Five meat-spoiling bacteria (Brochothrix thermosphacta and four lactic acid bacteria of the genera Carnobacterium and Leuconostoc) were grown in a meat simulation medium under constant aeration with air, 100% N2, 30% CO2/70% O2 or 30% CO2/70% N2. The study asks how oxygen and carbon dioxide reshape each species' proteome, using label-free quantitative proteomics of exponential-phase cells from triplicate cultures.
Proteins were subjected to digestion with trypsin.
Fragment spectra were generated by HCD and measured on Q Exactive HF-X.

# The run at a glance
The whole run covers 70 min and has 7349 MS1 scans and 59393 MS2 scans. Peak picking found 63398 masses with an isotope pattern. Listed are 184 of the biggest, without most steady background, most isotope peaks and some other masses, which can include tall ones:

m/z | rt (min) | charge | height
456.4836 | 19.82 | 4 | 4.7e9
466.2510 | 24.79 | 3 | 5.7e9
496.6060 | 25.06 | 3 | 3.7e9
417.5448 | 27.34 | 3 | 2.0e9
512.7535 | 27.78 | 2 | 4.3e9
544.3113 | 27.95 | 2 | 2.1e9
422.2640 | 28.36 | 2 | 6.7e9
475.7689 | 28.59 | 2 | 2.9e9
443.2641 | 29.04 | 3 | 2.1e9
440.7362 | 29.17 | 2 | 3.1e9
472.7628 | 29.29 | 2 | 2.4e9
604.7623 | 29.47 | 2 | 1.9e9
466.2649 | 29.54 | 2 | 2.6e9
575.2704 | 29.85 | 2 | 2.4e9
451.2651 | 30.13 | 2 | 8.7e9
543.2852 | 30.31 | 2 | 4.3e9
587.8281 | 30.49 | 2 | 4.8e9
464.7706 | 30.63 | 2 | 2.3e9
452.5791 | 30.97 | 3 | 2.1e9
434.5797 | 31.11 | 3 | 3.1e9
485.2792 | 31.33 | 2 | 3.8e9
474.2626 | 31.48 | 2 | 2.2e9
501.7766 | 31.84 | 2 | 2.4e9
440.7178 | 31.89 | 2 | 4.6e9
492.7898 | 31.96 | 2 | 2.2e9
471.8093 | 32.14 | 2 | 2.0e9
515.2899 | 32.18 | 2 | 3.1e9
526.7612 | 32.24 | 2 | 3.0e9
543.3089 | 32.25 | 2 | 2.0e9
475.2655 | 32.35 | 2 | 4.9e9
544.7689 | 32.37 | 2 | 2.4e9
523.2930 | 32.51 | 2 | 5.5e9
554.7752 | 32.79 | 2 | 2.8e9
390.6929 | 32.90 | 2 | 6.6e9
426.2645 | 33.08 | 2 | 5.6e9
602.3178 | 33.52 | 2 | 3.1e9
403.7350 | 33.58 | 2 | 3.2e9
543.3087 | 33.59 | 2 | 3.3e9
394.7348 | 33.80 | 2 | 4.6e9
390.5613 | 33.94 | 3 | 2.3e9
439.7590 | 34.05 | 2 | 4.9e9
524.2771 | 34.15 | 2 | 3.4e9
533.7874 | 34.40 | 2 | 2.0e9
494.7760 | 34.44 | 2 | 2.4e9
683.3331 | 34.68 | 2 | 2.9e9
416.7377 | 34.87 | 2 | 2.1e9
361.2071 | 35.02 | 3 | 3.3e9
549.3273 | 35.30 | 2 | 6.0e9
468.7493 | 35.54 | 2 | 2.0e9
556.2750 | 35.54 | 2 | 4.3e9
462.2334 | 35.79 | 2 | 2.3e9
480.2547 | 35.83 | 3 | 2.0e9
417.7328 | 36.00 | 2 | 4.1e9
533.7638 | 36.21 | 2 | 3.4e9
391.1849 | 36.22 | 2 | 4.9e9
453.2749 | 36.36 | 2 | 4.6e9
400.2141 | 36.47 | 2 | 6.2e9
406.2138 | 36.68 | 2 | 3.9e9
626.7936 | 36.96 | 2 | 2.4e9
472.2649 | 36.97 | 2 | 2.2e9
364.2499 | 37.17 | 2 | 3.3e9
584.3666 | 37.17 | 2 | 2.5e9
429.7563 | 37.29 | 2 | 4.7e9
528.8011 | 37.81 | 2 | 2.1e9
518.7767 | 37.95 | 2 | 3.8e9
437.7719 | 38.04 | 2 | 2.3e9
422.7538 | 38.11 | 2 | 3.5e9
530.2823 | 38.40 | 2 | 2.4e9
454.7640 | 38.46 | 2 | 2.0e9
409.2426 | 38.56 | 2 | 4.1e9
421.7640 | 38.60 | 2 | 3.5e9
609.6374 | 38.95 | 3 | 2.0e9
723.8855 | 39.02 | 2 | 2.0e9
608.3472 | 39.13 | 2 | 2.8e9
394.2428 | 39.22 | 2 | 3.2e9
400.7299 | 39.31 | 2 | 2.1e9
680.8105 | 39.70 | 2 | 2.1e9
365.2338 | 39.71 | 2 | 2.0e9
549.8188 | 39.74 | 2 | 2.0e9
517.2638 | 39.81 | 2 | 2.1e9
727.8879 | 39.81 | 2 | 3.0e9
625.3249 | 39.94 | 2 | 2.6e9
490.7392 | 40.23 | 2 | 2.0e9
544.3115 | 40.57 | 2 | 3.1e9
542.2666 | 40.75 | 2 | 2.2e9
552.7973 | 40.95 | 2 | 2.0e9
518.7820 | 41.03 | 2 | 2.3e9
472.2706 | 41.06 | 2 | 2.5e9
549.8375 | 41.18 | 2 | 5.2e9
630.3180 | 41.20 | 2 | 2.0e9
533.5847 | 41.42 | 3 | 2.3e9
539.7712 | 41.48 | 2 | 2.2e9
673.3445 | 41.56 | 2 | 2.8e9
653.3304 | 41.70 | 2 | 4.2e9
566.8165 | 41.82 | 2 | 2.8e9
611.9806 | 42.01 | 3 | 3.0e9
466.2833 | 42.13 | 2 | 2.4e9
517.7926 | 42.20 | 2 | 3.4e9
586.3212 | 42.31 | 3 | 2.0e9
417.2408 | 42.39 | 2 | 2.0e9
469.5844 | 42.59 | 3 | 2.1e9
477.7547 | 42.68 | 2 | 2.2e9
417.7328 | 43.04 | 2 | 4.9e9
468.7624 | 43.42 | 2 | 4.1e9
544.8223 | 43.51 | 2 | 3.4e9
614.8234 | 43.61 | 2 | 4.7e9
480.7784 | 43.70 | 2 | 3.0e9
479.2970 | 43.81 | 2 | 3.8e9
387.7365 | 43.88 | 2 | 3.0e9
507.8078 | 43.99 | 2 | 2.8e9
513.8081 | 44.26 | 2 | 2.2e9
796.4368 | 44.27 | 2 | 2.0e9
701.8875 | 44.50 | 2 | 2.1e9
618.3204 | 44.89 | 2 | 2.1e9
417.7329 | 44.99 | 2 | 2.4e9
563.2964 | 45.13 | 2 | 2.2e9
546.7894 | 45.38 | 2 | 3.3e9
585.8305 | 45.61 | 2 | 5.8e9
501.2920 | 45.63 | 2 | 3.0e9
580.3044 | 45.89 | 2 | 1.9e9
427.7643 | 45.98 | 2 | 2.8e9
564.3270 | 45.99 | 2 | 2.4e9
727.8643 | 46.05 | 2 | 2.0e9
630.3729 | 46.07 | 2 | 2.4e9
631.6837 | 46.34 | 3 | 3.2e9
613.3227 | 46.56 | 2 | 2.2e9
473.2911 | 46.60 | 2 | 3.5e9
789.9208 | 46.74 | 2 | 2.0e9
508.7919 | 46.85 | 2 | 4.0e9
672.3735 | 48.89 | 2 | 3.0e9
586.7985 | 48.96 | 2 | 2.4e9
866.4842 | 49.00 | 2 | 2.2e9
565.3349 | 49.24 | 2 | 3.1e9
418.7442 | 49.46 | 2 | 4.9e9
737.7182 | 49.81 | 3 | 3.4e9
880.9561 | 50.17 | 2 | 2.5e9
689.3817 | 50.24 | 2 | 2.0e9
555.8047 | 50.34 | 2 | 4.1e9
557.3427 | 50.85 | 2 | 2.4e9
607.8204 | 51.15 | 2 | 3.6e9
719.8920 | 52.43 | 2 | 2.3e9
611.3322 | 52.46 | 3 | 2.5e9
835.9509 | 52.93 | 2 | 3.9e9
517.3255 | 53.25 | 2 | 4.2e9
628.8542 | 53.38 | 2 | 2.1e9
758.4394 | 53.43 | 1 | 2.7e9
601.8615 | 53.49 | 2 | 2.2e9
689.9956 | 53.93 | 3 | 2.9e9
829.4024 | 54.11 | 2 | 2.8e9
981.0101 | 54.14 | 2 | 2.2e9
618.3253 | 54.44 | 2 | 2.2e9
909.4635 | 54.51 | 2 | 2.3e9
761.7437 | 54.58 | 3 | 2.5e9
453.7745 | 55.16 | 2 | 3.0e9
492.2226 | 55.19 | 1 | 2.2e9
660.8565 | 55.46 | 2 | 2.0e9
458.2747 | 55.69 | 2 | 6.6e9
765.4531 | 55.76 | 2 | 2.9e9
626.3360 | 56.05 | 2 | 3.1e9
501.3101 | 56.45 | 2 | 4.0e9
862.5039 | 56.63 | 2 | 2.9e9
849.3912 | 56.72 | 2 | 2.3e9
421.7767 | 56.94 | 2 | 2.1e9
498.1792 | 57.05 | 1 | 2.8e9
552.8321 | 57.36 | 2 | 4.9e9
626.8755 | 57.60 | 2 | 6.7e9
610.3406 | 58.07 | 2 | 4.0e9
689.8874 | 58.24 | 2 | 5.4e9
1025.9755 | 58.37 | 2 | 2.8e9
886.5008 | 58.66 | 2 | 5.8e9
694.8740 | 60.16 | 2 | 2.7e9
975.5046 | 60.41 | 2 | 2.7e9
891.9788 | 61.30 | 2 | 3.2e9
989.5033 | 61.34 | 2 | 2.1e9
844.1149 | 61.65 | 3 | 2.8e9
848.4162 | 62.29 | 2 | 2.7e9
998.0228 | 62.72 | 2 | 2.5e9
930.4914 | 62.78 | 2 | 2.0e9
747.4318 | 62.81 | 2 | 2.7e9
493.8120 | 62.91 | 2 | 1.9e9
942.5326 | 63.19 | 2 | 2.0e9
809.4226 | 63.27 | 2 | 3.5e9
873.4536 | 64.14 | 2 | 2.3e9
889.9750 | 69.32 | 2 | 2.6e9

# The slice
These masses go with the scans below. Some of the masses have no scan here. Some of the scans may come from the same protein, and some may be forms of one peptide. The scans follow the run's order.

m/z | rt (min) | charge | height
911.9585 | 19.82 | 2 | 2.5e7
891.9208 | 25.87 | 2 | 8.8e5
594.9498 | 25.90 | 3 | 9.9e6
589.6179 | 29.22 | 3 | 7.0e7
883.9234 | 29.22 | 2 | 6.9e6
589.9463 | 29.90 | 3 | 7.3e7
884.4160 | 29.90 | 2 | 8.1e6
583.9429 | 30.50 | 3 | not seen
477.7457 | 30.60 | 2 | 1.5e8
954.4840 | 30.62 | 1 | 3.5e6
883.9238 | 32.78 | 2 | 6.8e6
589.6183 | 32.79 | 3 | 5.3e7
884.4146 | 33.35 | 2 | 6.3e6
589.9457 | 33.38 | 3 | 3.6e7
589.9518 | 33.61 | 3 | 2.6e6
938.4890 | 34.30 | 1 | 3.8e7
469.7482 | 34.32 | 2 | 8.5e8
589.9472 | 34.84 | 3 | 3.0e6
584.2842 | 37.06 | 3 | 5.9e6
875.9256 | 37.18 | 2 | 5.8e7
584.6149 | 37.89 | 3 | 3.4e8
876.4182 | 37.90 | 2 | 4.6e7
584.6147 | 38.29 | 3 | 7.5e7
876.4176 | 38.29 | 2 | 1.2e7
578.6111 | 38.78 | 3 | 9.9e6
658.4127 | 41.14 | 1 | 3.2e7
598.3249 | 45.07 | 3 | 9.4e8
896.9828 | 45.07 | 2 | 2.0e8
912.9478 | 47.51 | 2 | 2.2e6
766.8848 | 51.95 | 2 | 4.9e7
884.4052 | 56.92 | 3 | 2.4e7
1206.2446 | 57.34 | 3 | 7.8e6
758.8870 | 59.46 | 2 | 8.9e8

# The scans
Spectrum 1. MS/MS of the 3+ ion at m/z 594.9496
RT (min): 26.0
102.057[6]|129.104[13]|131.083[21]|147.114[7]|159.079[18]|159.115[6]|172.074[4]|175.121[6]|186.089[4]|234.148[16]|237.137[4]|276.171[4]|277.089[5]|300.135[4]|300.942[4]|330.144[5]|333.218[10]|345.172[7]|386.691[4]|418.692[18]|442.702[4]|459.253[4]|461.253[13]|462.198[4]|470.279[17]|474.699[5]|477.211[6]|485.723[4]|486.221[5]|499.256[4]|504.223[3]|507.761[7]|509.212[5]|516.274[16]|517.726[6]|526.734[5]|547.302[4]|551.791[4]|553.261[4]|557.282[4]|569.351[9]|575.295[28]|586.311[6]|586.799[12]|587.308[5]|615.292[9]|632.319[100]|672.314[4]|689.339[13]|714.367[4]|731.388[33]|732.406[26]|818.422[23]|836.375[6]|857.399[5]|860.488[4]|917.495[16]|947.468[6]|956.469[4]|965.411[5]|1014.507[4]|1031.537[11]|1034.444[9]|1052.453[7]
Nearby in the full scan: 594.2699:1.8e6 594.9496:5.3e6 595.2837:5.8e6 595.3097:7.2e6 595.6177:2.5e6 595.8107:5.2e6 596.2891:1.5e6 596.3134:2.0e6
Top candidate: KGEM(+15.99)INM(+15.99)ESVGNGQTR - 0.99
Matched peaks:
102.057: imm. E
172.074: internal GN
175.121: y1
186.089: internal GQ
276.171: y2
277.089: internal EM(+15.99)
300.135: internal NGQ
345.172: b6²⁺
418.692: b7²⁺
461.253: y4
474.699: b8-NH3²⁺
517.726: b9-H2O²⁺
526.734: b9²⁺
547.302: a5
557.282: b5-H2O
575.295: b5
615.292: y6-NH3
632.319: y6
672.314: b6-NH3
689.339: b6
714.367: y7-NH3
731.388: y7
818.422: y8
836.375: b7
947.468: y9
965.411: b8
1034.444: b9-H2O
1052.453: b9
Apparently also in the isolation window: SANGQYVHVSK (2+), giving y1 147.114, b2 159.079, y2 234.148, b4 330.144, y3 333.218, y4 470.279, y5 569.351, b8 857.399, y8 917.495, b9 956.469, y9 1031.537

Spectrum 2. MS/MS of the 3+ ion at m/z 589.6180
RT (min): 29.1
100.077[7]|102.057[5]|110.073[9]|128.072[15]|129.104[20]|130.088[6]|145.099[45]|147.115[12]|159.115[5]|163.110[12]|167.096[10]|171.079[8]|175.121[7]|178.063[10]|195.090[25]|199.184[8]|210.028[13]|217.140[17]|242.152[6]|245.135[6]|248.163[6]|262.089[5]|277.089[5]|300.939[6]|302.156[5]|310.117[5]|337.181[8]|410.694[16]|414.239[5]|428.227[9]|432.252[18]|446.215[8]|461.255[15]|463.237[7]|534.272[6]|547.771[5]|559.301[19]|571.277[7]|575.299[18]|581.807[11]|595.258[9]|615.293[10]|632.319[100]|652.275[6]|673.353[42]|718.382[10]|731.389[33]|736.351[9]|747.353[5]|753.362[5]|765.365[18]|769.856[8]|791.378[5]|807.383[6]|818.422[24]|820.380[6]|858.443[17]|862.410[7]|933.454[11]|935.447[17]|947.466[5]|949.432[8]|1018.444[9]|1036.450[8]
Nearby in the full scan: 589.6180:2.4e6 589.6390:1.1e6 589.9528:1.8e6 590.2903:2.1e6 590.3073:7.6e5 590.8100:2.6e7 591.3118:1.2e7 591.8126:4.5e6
Against scan 1, the neutral mass is about 15.99 Da lighter. The peaks in common include scan 1's y1, y4, y6, y7, y8 and y9. Shifted by that mass, divided by the ion's charge: that scan's b5 to 559.301, b7 to 820.380, b7²⁺ to 410.694, b8 to 949.432, b9 to 1036.450.
Top candidate: KGEMINM(+15.99)ESVGNGQTR - 0.99
Matched peaks:
102.057: imm. E
175.121: y1
410.694: b7²⁺
446.215: b4
461.255: y4
559.301: b5
575.299: y5
615.293: y6-NH3
632.319: y6
731.389: y7
818.422: y8
820.380: b7
947.466: y9
949.432: b8
1018.444: b9-H2O
1036.450: b9

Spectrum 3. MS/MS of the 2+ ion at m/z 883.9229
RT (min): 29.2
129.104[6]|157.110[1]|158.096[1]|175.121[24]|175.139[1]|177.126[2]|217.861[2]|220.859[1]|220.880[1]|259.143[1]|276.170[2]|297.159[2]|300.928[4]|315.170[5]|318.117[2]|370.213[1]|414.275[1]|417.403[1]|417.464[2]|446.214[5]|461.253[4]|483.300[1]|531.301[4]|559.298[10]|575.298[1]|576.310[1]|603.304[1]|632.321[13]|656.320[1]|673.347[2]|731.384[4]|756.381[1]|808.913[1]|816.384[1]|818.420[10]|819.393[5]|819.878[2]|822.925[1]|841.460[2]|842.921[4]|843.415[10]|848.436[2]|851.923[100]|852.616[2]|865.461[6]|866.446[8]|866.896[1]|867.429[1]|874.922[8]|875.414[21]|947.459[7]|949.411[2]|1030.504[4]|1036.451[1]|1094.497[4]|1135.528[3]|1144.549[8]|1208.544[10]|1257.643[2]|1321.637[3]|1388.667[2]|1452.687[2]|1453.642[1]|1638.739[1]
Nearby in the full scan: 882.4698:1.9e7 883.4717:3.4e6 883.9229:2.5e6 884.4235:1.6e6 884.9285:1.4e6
The same neutral mass as scan 2, in a different charge state and at about the same time. Shared peaks include that scan's b9, y1, y4, y5, y6, y7, y8 and y9.
Top candidate: KGEMINM(+15.99)ESVGNGQTR - 0.99
Matched peaks:
157.110: y1-H2O
158.096: y1-NH3
175.121: y1
259.143: y2-NH3
276.170: y2
297.159: b3-H2O
315.170: b3
318.117: internal GEM
446.214: b4
461.253: y4
531.301: a5
559.298: b5
575.298: y5
632.321: y6
656.320: b6-NH3
673.347: b6
731.384: y7
756.381: b7-CH4SO
818.420: y8
819.878: y15²⁺
851.923: p-CH4SO²⁺
874.922: p-H2O²⁺
875.414: p-NH3²⁺
947.459: y9
949.411: b8
1030.504: y10-CH4SO
1036.451: b9
1094.497: y10
1135.528: b10
1144.549: y11-CH4SO
1208.544: y11
1257.643: y12-CH4SO
1321.637: y12
1452.687: y13
1638.739: y15

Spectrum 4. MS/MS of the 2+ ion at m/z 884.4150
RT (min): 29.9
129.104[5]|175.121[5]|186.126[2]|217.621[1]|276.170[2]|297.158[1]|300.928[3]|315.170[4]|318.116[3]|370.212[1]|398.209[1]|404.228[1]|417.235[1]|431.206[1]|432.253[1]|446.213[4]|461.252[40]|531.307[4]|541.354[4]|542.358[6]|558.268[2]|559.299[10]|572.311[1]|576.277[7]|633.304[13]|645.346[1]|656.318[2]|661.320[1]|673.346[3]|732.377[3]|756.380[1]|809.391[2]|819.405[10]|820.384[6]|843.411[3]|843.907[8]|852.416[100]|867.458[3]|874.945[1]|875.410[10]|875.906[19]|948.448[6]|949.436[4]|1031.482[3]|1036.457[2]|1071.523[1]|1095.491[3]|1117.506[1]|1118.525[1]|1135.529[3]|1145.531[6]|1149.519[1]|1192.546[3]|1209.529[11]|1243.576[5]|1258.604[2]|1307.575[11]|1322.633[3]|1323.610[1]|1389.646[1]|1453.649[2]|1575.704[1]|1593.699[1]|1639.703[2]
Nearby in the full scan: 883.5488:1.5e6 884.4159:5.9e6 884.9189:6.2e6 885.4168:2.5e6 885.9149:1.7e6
Relative to scan 2, the neutral mass is about 0.98 Da heavier. Recurring here: that scan's b4, b5, b7, b8, b9, y1 and y4. Shifted by that mass: that scan's y5 to 576.277, y6 to 633.304, y7 to 732.377, y8 to 819.405, y9 to 948.448.
Top candidate: KGEMINM(+15.99)ESVGN(+0.98)GQTR - 0.99
Matched peaks:
175.121: y1
186.126: b2
276.170: y2
297.158: b3-H2O
315.170: b3
318.116: internal GEM
404.228: y3
446.213: b4
461.252: y4
558.268: y5-H2O
559.299: b5
576.277: y5
633.304: y6
645.346: a6
656.318: b6-NH3
673.346: b6
732.377: y7
756.380: b7-CH4SO
819.405: y8
820.384: b7
852.416: p-CH4SO²⁺
875.410: p-H2O²⁺
875.906: p-NH3²⁺
948.448: y9
949.436: b8
1031.482: y10-CH4SO
1036.457: b9
1071.523: b10-CH4SO
1095.491: y10
1117.506: b10-H2O
1135.529: b10
1145.531: y11-CH4SO
1192.546: b11
1209.529: y11
1243.576: b12-CH4SO
1307.575: b12
1322.633: y12
1453.649: y13
1575.704: b15-H2O
1593.699: b15

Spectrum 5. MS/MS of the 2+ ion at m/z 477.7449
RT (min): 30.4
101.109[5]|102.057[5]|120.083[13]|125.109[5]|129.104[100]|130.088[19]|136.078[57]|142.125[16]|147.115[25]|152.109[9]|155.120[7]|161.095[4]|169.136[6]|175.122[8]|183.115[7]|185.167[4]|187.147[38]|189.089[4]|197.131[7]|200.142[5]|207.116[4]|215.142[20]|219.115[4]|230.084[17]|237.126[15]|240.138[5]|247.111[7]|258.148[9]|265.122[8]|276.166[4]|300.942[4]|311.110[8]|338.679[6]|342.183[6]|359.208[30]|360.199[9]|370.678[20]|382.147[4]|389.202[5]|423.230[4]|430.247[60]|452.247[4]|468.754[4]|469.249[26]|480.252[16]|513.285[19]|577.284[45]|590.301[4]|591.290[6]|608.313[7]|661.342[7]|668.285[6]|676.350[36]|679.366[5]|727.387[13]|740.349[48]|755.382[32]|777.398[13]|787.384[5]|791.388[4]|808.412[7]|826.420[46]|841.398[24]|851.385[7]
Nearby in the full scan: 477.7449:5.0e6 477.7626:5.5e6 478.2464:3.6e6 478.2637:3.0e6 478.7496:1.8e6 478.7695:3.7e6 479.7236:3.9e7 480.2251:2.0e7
Top candidate: LTYM(+15.99)APSR - 0.99
Matched peaks:
136.078: imm. Y
175.122: y1
187.147: a2
197.131: b2-H2O
207.116: y4-NH3²⁺
215.142: b2
338.679: y6-CH4SO²⁺
342.183: y3-NH3
359.208: y3
360.199: b3-H2O
370.678: y6²⁺
382.147: internal YM(+15.99)A
430.247: y4
513.285: y5-CH4SO
577.284: y5
676.350: y6-CH4SO
740.349: y6
777.398: y7-CH4SO
841.398: y7

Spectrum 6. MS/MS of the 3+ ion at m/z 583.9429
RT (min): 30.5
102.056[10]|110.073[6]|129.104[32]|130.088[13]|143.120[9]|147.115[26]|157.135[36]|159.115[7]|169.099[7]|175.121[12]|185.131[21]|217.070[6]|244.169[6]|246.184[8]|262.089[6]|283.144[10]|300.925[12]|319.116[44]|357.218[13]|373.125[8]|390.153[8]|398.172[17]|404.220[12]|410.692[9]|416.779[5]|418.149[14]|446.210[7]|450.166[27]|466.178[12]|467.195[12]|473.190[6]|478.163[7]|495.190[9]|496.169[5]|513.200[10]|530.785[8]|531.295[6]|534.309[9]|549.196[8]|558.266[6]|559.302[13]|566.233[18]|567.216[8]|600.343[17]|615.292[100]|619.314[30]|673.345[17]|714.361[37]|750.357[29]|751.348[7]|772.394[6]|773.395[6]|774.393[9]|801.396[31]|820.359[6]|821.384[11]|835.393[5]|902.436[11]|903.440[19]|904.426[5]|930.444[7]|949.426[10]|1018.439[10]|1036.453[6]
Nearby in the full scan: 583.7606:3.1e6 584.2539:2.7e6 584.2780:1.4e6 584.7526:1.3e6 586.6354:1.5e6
Against scan 3, this peptide measures about 17.02 Da lighter. The peaks in common include scan 3's b4, b5, b6, b8, b9 and y1. Shifted by that mass: scan 3's y5 to 558.266, y6 to 615.292, y7 to 714.361, y8 to 801.396, y9 to 930.444.
Top candidate: KGEMINM(+15.99)ESVGN(-17.03)GQTR - 0.50; KGEMINM(+15.99)ESVGNGQ(-17.03)TR - 0.20
Matched peaks, taking the likeliest candidate:
102.056: imm. E
169.099: b2-NH3
175.121: y1
404.220: y3
410.692: b7²⁺
446.210: b4
478.163: internal NM(+15.99)ES
558.266: y5
559.302: b5
615.292: y6
673.345: b6
714.361: y7
801.396: y8
820.359: b7
930.444: y9
949.426: b8
1018.439: b9-H2O
1036.453: b9

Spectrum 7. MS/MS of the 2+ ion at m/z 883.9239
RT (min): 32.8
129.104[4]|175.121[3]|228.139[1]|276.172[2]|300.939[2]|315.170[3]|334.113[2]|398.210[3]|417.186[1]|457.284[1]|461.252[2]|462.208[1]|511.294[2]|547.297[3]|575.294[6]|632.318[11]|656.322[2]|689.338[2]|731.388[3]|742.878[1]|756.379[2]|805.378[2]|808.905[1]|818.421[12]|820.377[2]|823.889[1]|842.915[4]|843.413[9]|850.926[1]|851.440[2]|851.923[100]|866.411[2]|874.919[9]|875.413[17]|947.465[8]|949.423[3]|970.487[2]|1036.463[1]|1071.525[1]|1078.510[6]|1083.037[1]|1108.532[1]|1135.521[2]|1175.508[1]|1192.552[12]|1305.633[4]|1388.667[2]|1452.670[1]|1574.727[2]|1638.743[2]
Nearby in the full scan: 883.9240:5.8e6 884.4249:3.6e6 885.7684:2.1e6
The same neutral mass as scan 2, at another charge, but 4 min later. A modification may sit on another residue here, which would move the fragments between the two sites. The peaks in common include that scan's b8, b9, y1, y4, y6, y7, y8 and y9.
Top candidate: KGEM(+15.99)INMESVGNGQTR - 0.99
Matched peaks:
175.121: y1
228.139: internal IN
276.172: y2
315.170: b3
334.113: internal GEM(+15.99)
398.210: b4-CH4SO
461.252: y4
462.208: b4
511.294: b5-CH4SO
547.297: a5
575.294: b5
632.318: y6
689.338: b6
731.388: y7
756.379: b7-CH4SO
818.421: y8
820.377: b7
851.923: p-CH4SO²⁺
874.919: p-H2O²⁺
875.413: p-NH3²⁺
947.465: y9
949.423: b8
1036.463: b9
1071.525: b10-CH4SO
1078.510: y10
1135.521: b10
1192.552: b11
1305.633: y12
1388.667: y13-CH4SO
1452.670: y13
1574.727: b15-H2O
1638.743: y15

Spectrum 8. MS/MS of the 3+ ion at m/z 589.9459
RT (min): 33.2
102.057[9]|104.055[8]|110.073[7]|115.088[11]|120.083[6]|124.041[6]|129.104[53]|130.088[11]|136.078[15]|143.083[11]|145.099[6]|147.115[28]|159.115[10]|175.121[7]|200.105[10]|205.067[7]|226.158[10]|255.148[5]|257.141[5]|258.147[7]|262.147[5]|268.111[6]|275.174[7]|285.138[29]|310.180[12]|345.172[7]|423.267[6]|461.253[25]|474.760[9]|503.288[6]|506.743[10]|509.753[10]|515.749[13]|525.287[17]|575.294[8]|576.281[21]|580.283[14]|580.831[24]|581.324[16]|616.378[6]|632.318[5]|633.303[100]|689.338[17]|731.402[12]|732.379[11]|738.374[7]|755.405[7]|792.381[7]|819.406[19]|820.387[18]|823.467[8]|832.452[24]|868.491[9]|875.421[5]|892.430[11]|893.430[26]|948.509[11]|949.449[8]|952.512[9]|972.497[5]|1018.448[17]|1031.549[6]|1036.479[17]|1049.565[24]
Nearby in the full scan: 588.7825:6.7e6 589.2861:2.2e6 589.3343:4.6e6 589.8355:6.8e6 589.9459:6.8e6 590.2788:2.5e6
Same neutral mass as scan 4, in a different charge state, but 3 min later. A modification may sit on another residue here, which would move the fragments between the two sites. The peaks in common include scan 4's b7, y1, y4, y5, y6, y7 and y8.
Top candidate: KGEM(+15.99)INMESVGN(+0.98)GQTR - 0.90
Matched peaks:
102.057: imm. E
104.055: imm. M
175.121: y1
345.172: b6²⁺
461.253: y4
575.294: b5
576.281: y5
633.303: y6
689.338: b6
732.379: y7
792.381: a7
819.406: y8
820.387: b7
1018.448: b9-H2O

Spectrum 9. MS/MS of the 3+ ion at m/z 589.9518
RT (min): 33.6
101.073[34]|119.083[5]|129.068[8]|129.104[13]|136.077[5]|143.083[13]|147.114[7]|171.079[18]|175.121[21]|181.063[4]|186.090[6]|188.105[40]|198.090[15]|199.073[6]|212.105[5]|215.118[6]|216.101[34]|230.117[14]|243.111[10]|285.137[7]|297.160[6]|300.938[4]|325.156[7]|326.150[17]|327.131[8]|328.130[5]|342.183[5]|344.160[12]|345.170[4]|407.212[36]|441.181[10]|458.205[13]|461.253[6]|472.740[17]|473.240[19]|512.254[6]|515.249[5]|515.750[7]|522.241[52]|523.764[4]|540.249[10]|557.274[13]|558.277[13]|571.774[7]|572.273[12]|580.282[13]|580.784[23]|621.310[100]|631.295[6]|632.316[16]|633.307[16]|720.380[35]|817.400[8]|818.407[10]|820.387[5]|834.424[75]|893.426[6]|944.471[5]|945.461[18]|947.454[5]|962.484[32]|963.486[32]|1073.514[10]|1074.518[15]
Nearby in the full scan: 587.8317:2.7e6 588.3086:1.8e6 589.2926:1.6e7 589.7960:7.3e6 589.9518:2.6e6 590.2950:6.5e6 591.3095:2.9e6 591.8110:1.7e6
Top candidate: KGEM(+15.99)INMESVGNGQTR selected as M+1 - 0.50; KGEMINM(+15.99)ESVGNGQTR selected as M+1 - 0.25
Matched peaks, taking the likeliest candidate:
101.073: imm. Q
175.121: y1
297.160: b3-H2O
345.170: b6²⁺
461.253: y4
557.274: b5-H2O
558.277: y5-NH3
632.316: y6
818.407: y8
820.387: b7
947.454: y9

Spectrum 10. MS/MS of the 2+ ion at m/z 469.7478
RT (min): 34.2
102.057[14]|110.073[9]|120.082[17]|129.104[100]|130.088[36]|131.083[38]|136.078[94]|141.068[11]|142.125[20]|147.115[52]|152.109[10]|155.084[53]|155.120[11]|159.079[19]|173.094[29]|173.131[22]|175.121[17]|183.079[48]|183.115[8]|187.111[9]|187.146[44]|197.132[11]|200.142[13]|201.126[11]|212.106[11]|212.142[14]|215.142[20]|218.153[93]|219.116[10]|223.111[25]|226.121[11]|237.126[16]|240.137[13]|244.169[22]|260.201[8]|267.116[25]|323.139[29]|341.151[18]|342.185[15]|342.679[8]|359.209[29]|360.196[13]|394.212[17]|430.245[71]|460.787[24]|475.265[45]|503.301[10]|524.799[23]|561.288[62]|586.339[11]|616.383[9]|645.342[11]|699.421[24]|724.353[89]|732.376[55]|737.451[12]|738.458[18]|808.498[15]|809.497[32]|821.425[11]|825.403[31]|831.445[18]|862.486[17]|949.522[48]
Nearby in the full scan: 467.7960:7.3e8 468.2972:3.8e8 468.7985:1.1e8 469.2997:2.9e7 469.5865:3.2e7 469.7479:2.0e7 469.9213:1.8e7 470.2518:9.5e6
Relative to scan 5, this peptide measures about 15.99 Da lighter. Recurring here: that scan's b2, y1, y3 and y4. Shifted by that mass: that scan's y5 to 561.288, y6 to 724.353, y7 to 825.403.
Top candidate: LTYMAPSR - 0.99
Matched peaks:
136.078: imm. Y
175.121: y1
187.146: a2
197.132: b2-H2O
215.142: b2
342.185: y3-NH3
359.209: y3
360.196: b3-H2O
430.245: y4
561.288: y5
724.353: y6
825.403: y7
Apparently also in the isolation window: EAGTVSYLRPDAK (3+), giving y1 147.115, y2 218.153, y5 586.339, y6 699.421, y7 862.486, y8 949.522

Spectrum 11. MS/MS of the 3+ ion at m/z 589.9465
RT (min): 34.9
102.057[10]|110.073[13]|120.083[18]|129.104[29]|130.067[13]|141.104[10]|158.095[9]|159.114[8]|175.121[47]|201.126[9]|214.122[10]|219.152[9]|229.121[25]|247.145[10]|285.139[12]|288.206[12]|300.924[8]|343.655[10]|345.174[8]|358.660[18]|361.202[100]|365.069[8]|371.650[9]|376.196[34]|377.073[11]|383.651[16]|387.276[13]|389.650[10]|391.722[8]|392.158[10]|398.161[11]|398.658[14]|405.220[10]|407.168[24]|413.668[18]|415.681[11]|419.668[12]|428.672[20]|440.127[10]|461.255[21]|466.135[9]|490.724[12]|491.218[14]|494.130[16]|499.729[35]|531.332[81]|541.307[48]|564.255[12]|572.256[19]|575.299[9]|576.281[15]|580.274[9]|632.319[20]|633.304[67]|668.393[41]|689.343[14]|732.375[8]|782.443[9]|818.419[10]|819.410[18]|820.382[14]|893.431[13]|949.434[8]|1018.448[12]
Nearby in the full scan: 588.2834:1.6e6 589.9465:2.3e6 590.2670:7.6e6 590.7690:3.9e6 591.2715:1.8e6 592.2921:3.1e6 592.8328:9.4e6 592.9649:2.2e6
Same precursor as scan 8, but 2 min later. Shared peaks include that scan's b6²⁺, b7, y1, y4, y5, y6, y7 and y8.
Top candidate: KGEM(+15.99)INMESVGN(+0.98)GQTR - 0.98
Matched peaks:
102.057: imm. E
158.095: y1-NH3
175.121: y1
345.174: b6²⁺
461.255: y4
575.299: b5
576.281: y5
633.304: y6
689.343: b6
732.375: y7
819.410: y8
820.382: b7
949.434: b8
1018.448: b9-H2O

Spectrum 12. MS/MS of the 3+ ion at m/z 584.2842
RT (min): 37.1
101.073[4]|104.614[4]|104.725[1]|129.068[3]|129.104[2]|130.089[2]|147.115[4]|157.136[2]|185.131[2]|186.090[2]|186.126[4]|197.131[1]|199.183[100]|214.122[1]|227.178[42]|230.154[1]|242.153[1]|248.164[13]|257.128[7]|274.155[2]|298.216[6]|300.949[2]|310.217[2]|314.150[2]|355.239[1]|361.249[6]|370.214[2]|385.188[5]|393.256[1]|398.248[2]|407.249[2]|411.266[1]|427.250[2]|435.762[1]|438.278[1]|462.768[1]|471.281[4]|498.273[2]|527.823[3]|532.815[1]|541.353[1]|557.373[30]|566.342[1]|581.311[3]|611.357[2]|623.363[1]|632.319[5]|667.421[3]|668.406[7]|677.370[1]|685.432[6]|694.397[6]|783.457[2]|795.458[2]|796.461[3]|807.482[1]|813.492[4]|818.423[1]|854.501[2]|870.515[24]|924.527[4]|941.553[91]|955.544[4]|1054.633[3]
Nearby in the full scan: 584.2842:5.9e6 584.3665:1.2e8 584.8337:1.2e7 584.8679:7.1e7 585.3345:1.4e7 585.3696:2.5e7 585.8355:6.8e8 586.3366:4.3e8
Top candidate: KGEMINMESVGNGQTR - 0.55
Matched peaks:
186.126: b2
632.319: y6
818.423: y8

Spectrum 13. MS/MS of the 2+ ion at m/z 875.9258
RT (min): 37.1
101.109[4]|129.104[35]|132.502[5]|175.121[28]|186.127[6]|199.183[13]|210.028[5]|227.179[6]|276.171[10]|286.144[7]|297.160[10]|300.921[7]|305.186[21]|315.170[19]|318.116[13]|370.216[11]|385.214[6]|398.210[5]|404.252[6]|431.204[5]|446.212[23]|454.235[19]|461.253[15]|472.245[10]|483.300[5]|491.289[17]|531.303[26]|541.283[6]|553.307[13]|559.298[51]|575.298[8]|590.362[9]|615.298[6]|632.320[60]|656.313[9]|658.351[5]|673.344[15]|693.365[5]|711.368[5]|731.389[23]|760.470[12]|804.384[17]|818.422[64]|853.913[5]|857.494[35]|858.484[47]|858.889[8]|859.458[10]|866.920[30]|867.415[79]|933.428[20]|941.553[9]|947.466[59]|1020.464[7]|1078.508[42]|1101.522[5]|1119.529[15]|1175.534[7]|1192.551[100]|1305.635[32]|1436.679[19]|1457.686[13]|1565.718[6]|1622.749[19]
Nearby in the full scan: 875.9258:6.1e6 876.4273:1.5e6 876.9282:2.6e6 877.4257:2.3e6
Against scan 3, this peptide measures about 15.99 Da lighter. Recurring here: scan 3's y1, y2, y4, y5, y6, y7, y8 and y9. Shifted by that mass: scan 3's b8 to 933.428, b9 to 1020.464, b10 to 1119.529, y10 to 1078.508, y11 to 1192.551.
Top candidate: KGEMINMESVGNGQTR - 0.99
Matched peaks:
101.109: a1
175.121: y1
186.127: b2
276.171: y2
297.160: b3-H2O
315.170: b3
318.116: internal GEM
431.204: internal GEMI
446.212: b4
461.253: y4
531.303: a5
541.283: b5-H2O
559.298: b5
575.298: y5
615.298: y6-NH3
632.320: y6
656.313: b6-NH3
673.344: b6
731.389: y7
804.384: b7
818.422: y8
866.920: p-H2O²⁺
867.415: p-NH3²⁺
933.428: b8
947.466: y9
1020.464: b9
1078.508: y10
1101.522: b10-H2O
1119.529: b10
1175.534: y11-NH3
1192.551: y11
1305.635: y12
1436.679: y13
1565.718: y14
1622.749: y15

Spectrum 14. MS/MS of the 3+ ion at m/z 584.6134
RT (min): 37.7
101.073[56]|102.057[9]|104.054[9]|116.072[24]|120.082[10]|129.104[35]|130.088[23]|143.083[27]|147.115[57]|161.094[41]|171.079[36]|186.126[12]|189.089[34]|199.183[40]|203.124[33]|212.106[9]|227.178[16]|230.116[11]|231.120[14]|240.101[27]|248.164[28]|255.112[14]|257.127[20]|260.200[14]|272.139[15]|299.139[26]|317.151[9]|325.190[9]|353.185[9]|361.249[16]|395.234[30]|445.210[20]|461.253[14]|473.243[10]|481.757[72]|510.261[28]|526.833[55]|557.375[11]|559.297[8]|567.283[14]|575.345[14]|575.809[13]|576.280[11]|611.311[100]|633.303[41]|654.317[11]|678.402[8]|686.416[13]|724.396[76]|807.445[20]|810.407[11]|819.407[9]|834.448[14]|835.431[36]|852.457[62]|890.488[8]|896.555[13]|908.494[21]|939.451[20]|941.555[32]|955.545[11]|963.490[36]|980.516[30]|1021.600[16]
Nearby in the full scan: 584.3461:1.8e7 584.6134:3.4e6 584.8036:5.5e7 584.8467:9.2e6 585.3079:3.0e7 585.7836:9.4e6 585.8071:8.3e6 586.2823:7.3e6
Relative to scan 13, this peptide measures about 0.98 Da heavier. Recurring here: scan 13's b2, b5 and y4. Moved by the same mass: scan 13's y5 to 576.280, y6 to 633.303, y8 to 819.407.
Top candidate: KGEMINMESVGN(+0.98)GQTR - 0.85
Matched peaks:
101.073: imm. Q
102.057: imm. E
104.054: imm. M
186.126: b2
461.253: y4
559.297: b5
576.280: y5
633.303: y6
819.407: y8

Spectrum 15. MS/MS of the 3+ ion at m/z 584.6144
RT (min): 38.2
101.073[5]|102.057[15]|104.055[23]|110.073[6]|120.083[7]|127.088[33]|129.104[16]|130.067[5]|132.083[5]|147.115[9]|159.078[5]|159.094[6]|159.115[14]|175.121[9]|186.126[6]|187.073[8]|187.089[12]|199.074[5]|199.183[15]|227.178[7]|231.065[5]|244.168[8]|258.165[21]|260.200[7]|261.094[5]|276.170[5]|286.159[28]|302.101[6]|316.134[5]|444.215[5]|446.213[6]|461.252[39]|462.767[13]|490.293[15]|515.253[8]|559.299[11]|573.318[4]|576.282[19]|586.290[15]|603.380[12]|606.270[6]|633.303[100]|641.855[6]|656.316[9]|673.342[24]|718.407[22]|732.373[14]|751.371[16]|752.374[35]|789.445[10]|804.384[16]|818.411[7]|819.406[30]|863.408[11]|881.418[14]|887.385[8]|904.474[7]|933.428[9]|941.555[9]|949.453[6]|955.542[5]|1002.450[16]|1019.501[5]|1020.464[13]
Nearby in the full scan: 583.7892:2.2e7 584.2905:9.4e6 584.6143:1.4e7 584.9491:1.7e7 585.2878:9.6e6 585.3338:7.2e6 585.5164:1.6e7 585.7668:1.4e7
The same precursor as scan 14 and at about the same time. Recurring here: that scan's b2, b5, y4, y5, y6 and y8.
Top candidate: KGEMINMESVGN(+0.98)GQTR - 0.99
Matched peaks:
101.073: imm. Q
102.057: imm. E
104.055: imm. M
159.078: internal GE-CO
175.121: y1
186.126: b2
187.073: internal GE
261.094: internal EM
276.170: y2
446.213: b4
461.252: y4
559.299: b5
576.282: y5
633.303: y6
656.316: b6-NH3
673.342: b6
732.373: y7
804.384: b7
819.406: y8
933.428: b8
1002.450: b9-H2O
1020.464: b9

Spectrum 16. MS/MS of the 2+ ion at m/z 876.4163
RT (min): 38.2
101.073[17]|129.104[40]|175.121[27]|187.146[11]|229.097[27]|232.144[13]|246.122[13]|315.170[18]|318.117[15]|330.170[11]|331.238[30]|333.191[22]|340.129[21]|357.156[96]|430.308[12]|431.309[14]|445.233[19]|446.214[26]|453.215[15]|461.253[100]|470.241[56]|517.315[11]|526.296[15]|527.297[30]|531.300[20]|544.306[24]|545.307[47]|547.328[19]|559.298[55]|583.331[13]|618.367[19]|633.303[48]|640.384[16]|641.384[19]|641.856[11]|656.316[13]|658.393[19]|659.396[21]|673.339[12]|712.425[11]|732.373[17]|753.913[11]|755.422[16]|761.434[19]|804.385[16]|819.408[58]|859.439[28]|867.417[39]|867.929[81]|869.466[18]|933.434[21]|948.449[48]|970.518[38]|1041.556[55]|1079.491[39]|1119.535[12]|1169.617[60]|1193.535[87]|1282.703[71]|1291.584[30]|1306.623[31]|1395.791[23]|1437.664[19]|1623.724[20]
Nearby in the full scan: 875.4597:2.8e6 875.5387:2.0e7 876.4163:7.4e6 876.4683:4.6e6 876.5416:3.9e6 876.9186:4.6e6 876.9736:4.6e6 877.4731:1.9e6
The same neutral mass as scan 14, at another charge and at about the same time. Recurring here: scan 14's b5, y4, y6 and y8.
Top candidate: KGEMINMESVGN(+0.98)GQTR - 0.99
Matched peaks:
101.073: imm. Q
175.121: y1
315.170: b3
318.117: internal GEM
446.214: b4
461.253: y4
531.300: a5
559.298: b5
633.303: y6
656.316: b6-NH3
673.339: b6
732.373: y7
804.385: b7
819.408: y8
867.417: p-H2O²⁺
933.434: b8
948.449: y9
1079.491: y10
1119.535: b10
1193.535: y11
1291.584: b12
1306.623: y12
1437.664: y13
1623.724: y15

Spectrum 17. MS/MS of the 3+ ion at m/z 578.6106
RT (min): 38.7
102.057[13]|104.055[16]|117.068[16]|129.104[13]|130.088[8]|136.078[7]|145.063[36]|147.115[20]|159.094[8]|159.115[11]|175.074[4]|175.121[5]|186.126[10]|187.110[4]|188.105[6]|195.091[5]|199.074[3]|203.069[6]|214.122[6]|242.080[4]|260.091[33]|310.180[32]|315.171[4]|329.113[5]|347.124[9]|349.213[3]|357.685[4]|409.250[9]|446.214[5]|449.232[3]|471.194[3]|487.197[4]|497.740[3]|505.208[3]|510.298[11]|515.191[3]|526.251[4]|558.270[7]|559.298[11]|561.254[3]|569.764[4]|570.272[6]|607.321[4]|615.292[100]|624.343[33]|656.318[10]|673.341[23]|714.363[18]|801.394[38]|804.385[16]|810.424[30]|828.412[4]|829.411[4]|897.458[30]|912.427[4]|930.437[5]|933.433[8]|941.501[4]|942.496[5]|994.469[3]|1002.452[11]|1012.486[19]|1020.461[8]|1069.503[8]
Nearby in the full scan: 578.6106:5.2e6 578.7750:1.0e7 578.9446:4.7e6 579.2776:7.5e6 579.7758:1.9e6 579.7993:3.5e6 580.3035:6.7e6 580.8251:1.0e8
Relative to scan 13, the neutral mass is about 17.03 Da lighter. Recurring here: scan 13's b3, b4, b5, b6, b7, b8, b9 and y1. Moved by the same mass: scan 13's y5 to 558.270, y6 to 615.292, y7 to 714.363, y8 to 801.394, y9 to 930.437.
Top candidate: KGEMINMESVGN(-17.03)GQTR - 0.50; KGEMINMESVGNGQ(-17.03)TR - 0.20
Matched peaks, taking the likeliest candidate:
102.057: imm. E
104.055: imm. M
175.121: y1
186.126: b2
315.171: b3
357.685: y7²⁺
446.214: b4
558.270: y5
559.298: b5
615.292: y6
656.318: b6-NH3
673.341: b6
714.363: y7
801.394: y8
804.385: b7
912.427: y9-H2O
930.437: y9
933.433: b8
1002.452: b9-H2O
1020.461: b9

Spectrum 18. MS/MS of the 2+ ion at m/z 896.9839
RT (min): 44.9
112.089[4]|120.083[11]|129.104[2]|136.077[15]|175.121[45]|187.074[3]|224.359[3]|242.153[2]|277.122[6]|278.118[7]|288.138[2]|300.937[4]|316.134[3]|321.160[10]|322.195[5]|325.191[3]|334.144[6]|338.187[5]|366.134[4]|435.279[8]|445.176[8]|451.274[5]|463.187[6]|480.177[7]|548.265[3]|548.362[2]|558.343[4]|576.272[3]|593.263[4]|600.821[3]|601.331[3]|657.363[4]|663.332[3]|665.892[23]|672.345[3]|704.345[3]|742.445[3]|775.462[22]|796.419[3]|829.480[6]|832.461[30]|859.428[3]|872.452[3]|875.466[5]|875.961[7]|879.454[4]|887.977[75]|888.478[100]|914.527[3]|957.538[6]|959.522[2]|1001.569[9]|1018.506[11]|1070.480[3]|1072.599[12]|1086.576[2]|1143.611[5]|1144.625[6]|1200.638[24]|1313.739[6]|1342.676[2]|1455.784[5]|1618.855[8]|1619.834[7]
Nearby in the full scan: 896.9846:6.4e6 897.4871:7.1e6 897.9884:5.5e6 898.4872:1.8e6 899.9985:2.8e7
Top candidate: EGFELQASRPQVIYR - 0.99
Matched peaks:
112.089: imm. R-NH3
120.083: imm. F
136.077: imm. Y
175.121: y1
187.074: b2
242.153: internal LQ
277.122: internal FE
316.134: b3-H2O
321.160: y2-NH3
325.191: internal PQV
334.144: b3
338.187: y2
445.176: b4-H2O
451.274: y3
463.187: b4
576.272: b5
663.332: b12-NH3²⁺
665.892: y11²⁺
775.462: y6
832.461: y14²⁺
887.977: p-H2O²⁺
888.478: p-NH3²⁺
914.527: y7-NH3
1001.569: y8-NH3
1018.506: b9
1072.599: y9-NH3
1313.739: y11-NH3
1455.784: b13
1618.855: b14
Apparently also in the isolation window: SDYNLGGEQSGHIIFR (2+), giving b3 366.134, y3 435.279, b4 480.177, y4 548.362, b5 593.263, y6 742.445, y7 829.480, y8 957.538, y10 1143.611

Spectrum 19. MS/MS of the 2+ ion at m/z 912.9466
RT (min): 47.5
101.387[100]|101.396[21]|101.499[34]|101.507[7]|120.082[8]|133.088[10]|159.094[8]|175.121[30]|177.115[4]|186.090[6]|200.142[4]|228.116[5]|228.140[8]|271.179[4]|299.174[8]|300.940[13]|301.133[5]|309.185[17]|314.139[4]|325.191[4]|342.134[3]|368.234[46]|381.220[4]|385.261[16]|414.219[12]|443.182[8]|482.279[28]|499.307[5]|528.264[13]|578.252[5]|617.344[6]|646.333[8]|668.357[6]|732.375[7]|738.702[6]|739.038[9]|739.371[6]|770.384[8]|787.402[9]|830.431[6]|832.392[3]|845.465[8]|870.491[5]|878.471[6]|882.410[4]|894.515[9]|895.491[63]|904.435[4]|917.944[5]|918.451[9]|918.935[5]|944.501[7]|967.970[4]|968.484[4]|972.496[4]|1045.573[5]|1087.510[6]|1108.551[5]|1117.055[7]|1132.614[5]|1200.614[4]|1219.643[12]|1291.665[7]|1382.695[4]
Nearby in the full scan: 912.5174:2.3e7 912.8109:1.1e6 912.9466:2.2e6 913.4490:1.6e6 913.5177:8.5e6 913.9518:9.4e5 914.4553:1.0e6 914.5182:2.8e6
Top candidate: TPDEYSSTVIDSLNQR - 0.90
Matched peaks:
175.121: y1
314.139: b3
443.182: b4
617.344: y5
732.375: y6
845.465: y7
904.435: p-NH3²⁺
1045.573: y9
1132.614: y10
1219.643: y11
1382.695: y12

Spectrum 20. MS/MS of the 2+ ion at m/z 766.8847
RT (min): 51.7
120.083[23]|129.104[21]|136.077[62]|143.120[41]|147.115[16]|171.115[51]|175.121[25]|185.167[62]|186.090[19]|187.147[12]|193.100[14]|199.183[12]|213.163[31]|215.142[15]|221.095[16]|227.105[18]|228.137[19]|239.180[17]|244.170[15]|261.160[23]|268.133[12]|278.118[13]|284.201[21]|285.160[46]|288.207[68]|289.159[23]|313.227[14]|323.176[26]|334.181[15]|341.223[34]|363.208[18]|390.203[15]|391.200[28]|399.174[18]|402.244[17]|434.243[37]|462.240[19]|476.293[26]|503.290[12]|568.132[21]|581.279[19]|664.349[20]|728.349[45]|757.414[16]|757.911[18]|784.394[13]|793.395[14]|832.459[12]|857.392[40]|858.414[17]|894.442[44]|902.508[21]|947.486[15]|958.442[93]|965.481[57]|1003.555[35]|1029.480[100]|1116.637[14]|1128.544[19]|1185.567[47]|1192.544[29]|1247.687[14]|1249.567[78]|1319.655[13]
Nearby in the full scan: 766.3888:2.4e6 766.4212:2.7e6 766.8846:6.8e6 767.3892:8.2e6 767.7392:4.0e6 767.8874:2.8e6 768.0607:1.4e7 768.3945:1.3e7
Top candidate: GLIGYATEFM(+15.99)SATR - 0.99
Matched peaks:
120.083: imm. F
136.077: imm. Y
143.120: a2
171.115: b2
175.121: y1
284.201: b3
313.227: a4
334.181: internal IGY
341.223: b4
434.243: y4
581.279: y5
664.349: y6-CH4SO
728.349: y6
793.395: y7-CH4SO
857.392: y7
894.442: y8-CH4SO
958.442: y8
965.481: y9-CH4SO
1029.480: y9
1128.544: y10-CH4SO
1185.567: y11-CH4SO
1192.544: y10
1249.567: y11
Apparently also in the isolation window: QGVMLTGLQTIENK (2+), giving y1 147.115, b2 186.090, y2 261.160, b3 285.160, y3 390.203, y4 503.290, y8 902.508, y9 1003.555, y10 1116.637, y11 1247.687

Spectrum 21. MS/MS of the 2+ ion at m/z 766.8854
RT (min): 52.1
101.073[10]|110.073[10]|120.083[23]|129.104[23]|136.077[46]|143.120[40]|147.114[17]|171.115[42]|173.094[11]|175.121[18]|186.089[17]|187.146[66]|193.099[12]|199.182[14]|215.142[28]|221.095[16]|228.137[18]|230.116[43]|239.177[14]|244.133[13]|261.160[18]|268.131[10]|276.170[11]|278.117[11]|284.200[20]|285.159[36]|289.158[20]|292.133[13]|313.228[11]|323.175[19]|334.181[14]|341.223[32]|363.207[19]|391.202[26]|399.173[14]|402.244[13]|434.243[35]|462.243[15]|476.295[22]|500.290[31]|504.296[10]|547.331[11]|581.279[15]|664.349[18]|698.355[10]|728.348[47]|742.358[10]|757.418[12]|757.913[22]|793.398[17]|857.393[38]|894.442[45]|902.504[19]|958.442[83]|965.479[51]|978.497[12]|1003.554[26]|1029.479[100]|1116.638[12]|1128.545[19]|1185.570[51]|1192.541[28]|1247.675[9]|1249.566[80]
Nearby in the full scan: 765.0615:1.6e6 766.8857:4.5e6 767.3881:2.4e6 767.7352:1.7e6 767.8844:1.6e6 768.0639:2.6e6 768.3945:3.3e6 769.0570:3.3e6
The same precursor as scan 20 and at about the same time. Recurring here: that scan's y4, y5, y6, y7, y8, y9, y10 and y11.
Top candidate: GLIGYATEFM(+15.99)SATR - 0.99
Matched peaks:
120.083: imm. F
136.077: imm. Y
143.120: a2
171.115: b2
173.094: internal AT
175.121: y1
193.099: internal GY-CO
221.095: internal GY
276.170: y2
284.200: b3
292.133: internal GYA
313.228: a4
334.181: internal IGY
341.223: b4
434.243: y4
581.279: y5
664.349: y6-CH4SO
728.348: y6
793.398: y7-CH4SO
857.393: y7
894.442: y8-CH4SO
958.442: y8
965.479: y9-CH4SO
1029.479: y9
1128.545: y10-CH4SO
1185.570: y11-CH4SO
1192.541: y10
1249.566: y11
Apparently also in the isolation window: QGVMLTGLQTIENK (2+), giving y1 147.114, b2 186.089, y2 261.160, b3 285.159, y8 902.504, y9 1003.554, y10 1116.638, y11 1247.675

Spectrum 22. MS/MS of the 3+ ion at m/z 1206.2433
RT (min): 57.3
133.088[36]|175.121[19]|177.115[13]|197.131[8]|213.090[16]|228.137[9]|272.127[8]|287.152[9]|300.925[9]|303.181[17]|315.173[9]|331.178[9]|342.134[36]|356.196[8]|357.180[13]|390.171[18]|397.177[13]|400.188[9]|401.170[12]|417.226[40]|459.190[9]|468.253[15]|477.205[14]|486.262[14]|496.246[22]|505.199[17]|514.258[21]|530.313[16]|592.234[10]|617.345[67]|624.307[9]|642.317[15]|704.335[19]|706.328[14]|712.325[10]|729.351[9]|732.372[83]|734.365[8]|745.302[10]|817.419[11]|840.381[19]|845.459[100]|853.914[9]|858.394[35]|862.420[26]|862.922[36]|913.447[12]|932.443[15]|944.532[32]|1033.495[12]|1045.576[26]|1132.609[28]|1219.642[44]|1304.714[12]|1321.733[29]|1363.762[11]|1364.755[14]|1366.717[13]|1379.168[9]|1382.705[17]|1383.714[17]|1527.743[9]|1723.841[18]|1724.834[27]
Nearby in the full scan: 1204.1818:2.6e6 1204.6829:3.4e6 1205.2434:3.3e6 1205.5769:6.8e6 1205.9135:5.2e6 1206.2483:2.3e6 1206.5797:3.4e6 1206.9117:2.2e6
Top candidate: EIDGVQSEPYESVQIDTPDEYSSTVIDSLNQR selected as M+3 - 0.75; EIDGVQSEPYESVQ(+0.98)IDTPDEYSSTVIDSLNQR selected as M+2 - 0.25
Matched peaks, taking the likeliest candidate:
175.121: y1
213.090: internal PD
228.137: internal VQ
272.127: internal DGV
303.181: y2
315.173: internal VQS
342.134: internal PDE
356.196: internal LNQ
357.180: internal QID
390.171: internal EPY
397.177: b4-H2O
400.188: internal DGVQ
417.226: y3
477.205: internal SEPY
486.262: a5
496.246: b5-H2O
505.199: internal PDEY
514.258: b5
530.313: y4
592.234: internal PDEYS
617.345: y5
624.307: b6-H2O
642.317: b6
704.335: internal PYESVQ
712.325: b7-NH3
729.351: b7
732.372: y6
840.381: b8-H2O
845.459: y7
853.914: y15-NH3²⁺
858.394: b8
862.420: y15²⁺
862.922: y15²⁺ 13C
944.532: y8
1045.576: y9
1132.609: y10
1219.642: y11
1382.705: y12
1383.714: y12 13C
1723.841: y15
1724.834: y15 13C

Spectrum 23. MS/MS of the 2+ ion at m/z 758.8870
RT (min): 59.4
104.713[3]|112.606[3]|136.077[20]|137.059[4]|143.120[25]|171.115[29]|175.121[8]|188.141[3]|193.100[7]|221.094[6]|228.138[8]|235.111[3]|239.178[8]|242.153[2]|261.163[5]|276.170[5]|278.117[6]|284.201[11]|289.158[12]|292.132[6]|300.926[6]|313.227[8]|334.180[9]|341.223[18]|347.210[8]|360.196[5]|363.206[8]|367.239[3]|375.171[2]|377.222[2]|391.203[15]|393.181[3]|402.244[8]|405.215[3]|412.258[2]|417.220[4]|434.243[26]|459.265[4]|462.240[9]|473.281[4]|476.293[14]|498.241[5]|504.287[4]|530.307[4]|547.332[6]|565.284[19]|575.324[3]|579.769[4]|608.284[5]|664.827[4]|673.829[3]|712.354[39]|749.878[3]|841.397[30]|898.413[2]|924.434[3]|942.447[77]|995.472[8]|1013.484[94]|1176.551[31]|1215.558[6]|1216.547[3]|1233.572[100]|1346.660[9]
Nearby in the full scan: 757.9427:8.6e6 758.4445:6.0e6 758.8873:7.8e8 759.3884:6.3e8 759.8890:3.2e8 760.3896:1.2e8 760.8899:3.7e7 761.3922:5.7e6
Against scan 20, the neutral mass is about 16.00 Da lighter. Shared peaks include scan 20's b2, b3, b4, y1 and y4. Moved by the same mass: scan 20's y5 to 565.284, y6 to 712.354, y7 to 841.397, y8 to 942.447, y9 to 1013.484.
Top candidate: GLIGYATEFMSATR - 0.99
Matched peaks:
136.077: imm. Y
143.120: a2
171.115: b2
175.121: y1
193.100: internal GY-CO
221.094: internal GY
235.111: internal YA
276.170: y2
284.201: b3
292.132: internal GYA
313.227: a4
334.180: internal IGY
341.223: b4
347.210: y3
393.181: internal GYAT
405.215: internal IGYA
434.243: y4
476.293: a5
498.241: y9-H2O²⁺
504.287: b5
547.332: a6
565.284: y5
575.324: b6
579.769: y10-H2O²⁺
608.284: y11-H2O²⁺
664.827: y12-H2O²⁺
673.829: y12²⁺
712.354: y6
749.878: p-H2O²⁺
841.397: y7
924.434: y8-H2O
942.447: y8
995.472: y9-H2O
1013.484: y9
1176.551: y10
1215.558: y11-H2O
1216.547: y11-NH3
1233.572: y11
1346.660: y12

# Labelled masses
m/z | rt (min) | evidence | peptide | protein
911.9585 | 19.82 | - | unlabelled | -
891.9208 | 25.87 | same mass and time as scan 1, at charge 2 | KGEM(+15.99)INM(+15.99)ESVGNGQTR | typA
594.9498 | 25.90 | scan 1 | KGEM(+15.99)INM(+15.99)ESVGNGQTR | typA
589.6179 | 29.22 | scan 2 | KGEMINM(+15.99)ESVGNGQTR | typA
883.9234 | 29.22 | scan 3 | KGEMINM(+15.99)ESVGNGQTR | typA
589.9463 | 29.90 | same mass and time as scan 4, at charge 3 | KGEMINM(+15.99)ESVGN(+0.98)GQTR | typA
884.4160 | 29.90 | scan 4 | KGEMINM(+15.99)ESVGN(+0.98)GQTR | typA
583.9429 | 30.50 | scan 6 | KGEMINM(+15.99)ESVGN(-17.03)GQTR (uncertain) | typA, if the peptide is right
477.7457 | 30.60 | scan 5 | LTYM(+15.99)APSR | typA
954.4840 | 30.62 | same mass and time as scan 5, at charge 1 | LTYM(+15.99)APSR | typA
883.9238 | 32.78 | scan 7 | KGEM(+15.99)INMESVGNGQTR | typA
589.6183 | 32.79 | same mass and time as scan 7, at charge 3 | KGEM(+15.99)INMESVGNGQTR | typA
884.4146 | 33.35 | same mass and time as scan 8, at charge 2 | KGEM(+15.99)INMESVGN(+0.98)GQTR | typA
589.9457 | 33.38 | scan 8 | KGEM(+15.99)INMESVGN(+0.98)GQTR | typA
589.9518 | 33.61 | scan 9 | KGEM(+15.99)INMESVGNGQTR selected as M+1 (uncertain) | typA, if the peptide is right
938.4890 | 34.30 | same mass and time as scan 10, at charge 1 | LTYMAPSR | typA
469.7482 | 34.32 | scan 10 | LTYMAPSR | typA
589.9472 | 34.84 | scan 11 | KGEM(+15.99)INMESVGN(+0.98)GQTR | typA
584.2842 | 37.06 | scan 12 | KGEMINMESVGNGQTR (uncertain) | typA, if the peptide is right
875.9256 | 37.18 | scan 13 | KGEMINMESVGNGQTR | typA
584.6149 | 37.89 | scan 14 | KGEMINMESVGN(+0.98)GQTR | typA
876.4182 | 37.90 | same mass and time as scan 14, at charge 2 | KGEMINMESVGN(+0.98)GQTR | typA
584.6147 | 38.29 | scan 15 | KGEMINMESVGN(+0.98)GQTR | typA
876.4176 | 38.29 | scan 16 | KGEMINMESVGN(+0.98)GQTR | typA
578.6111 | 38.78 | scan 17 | KGEMINMESVGN(-17.03)GQTR (uncertain) | typA, if the peptide is right
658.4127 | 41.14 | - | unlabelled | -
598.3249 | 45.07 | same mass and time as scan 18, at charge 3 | EGFELQASRPQVIYR | typA
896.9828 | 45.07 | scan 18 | EGFELQASRPQVIYR | typA
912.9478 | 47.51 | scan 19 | TPDEYSSTVIDSLNQR | typA
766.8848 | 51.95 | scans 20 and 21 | GLIGYATEFM(+15.99)SATR | typA
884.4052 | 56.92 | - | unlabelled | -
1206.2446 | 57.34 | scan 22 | EIDGVQSEPYESVQIDTPDEYSSTVIDSLNQR selected as M+3 (uncertain) | typA
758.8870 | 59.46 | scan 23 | GLIGYATEFMSATR | typA

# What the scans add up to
- Scans 1, 2, 3, 4, 5, 7, 8, 10, 11, 13, 14, 15, 16, 18, 19, 20, 21, 22 and 23: 6 peptides of Large ribosomal subunit assembly factor BipA (typA, A0A9Q3SWS9). These scans cover residues 380-464 of its 613 residues. Scans 6, 9, 12 and 17 may belong here too.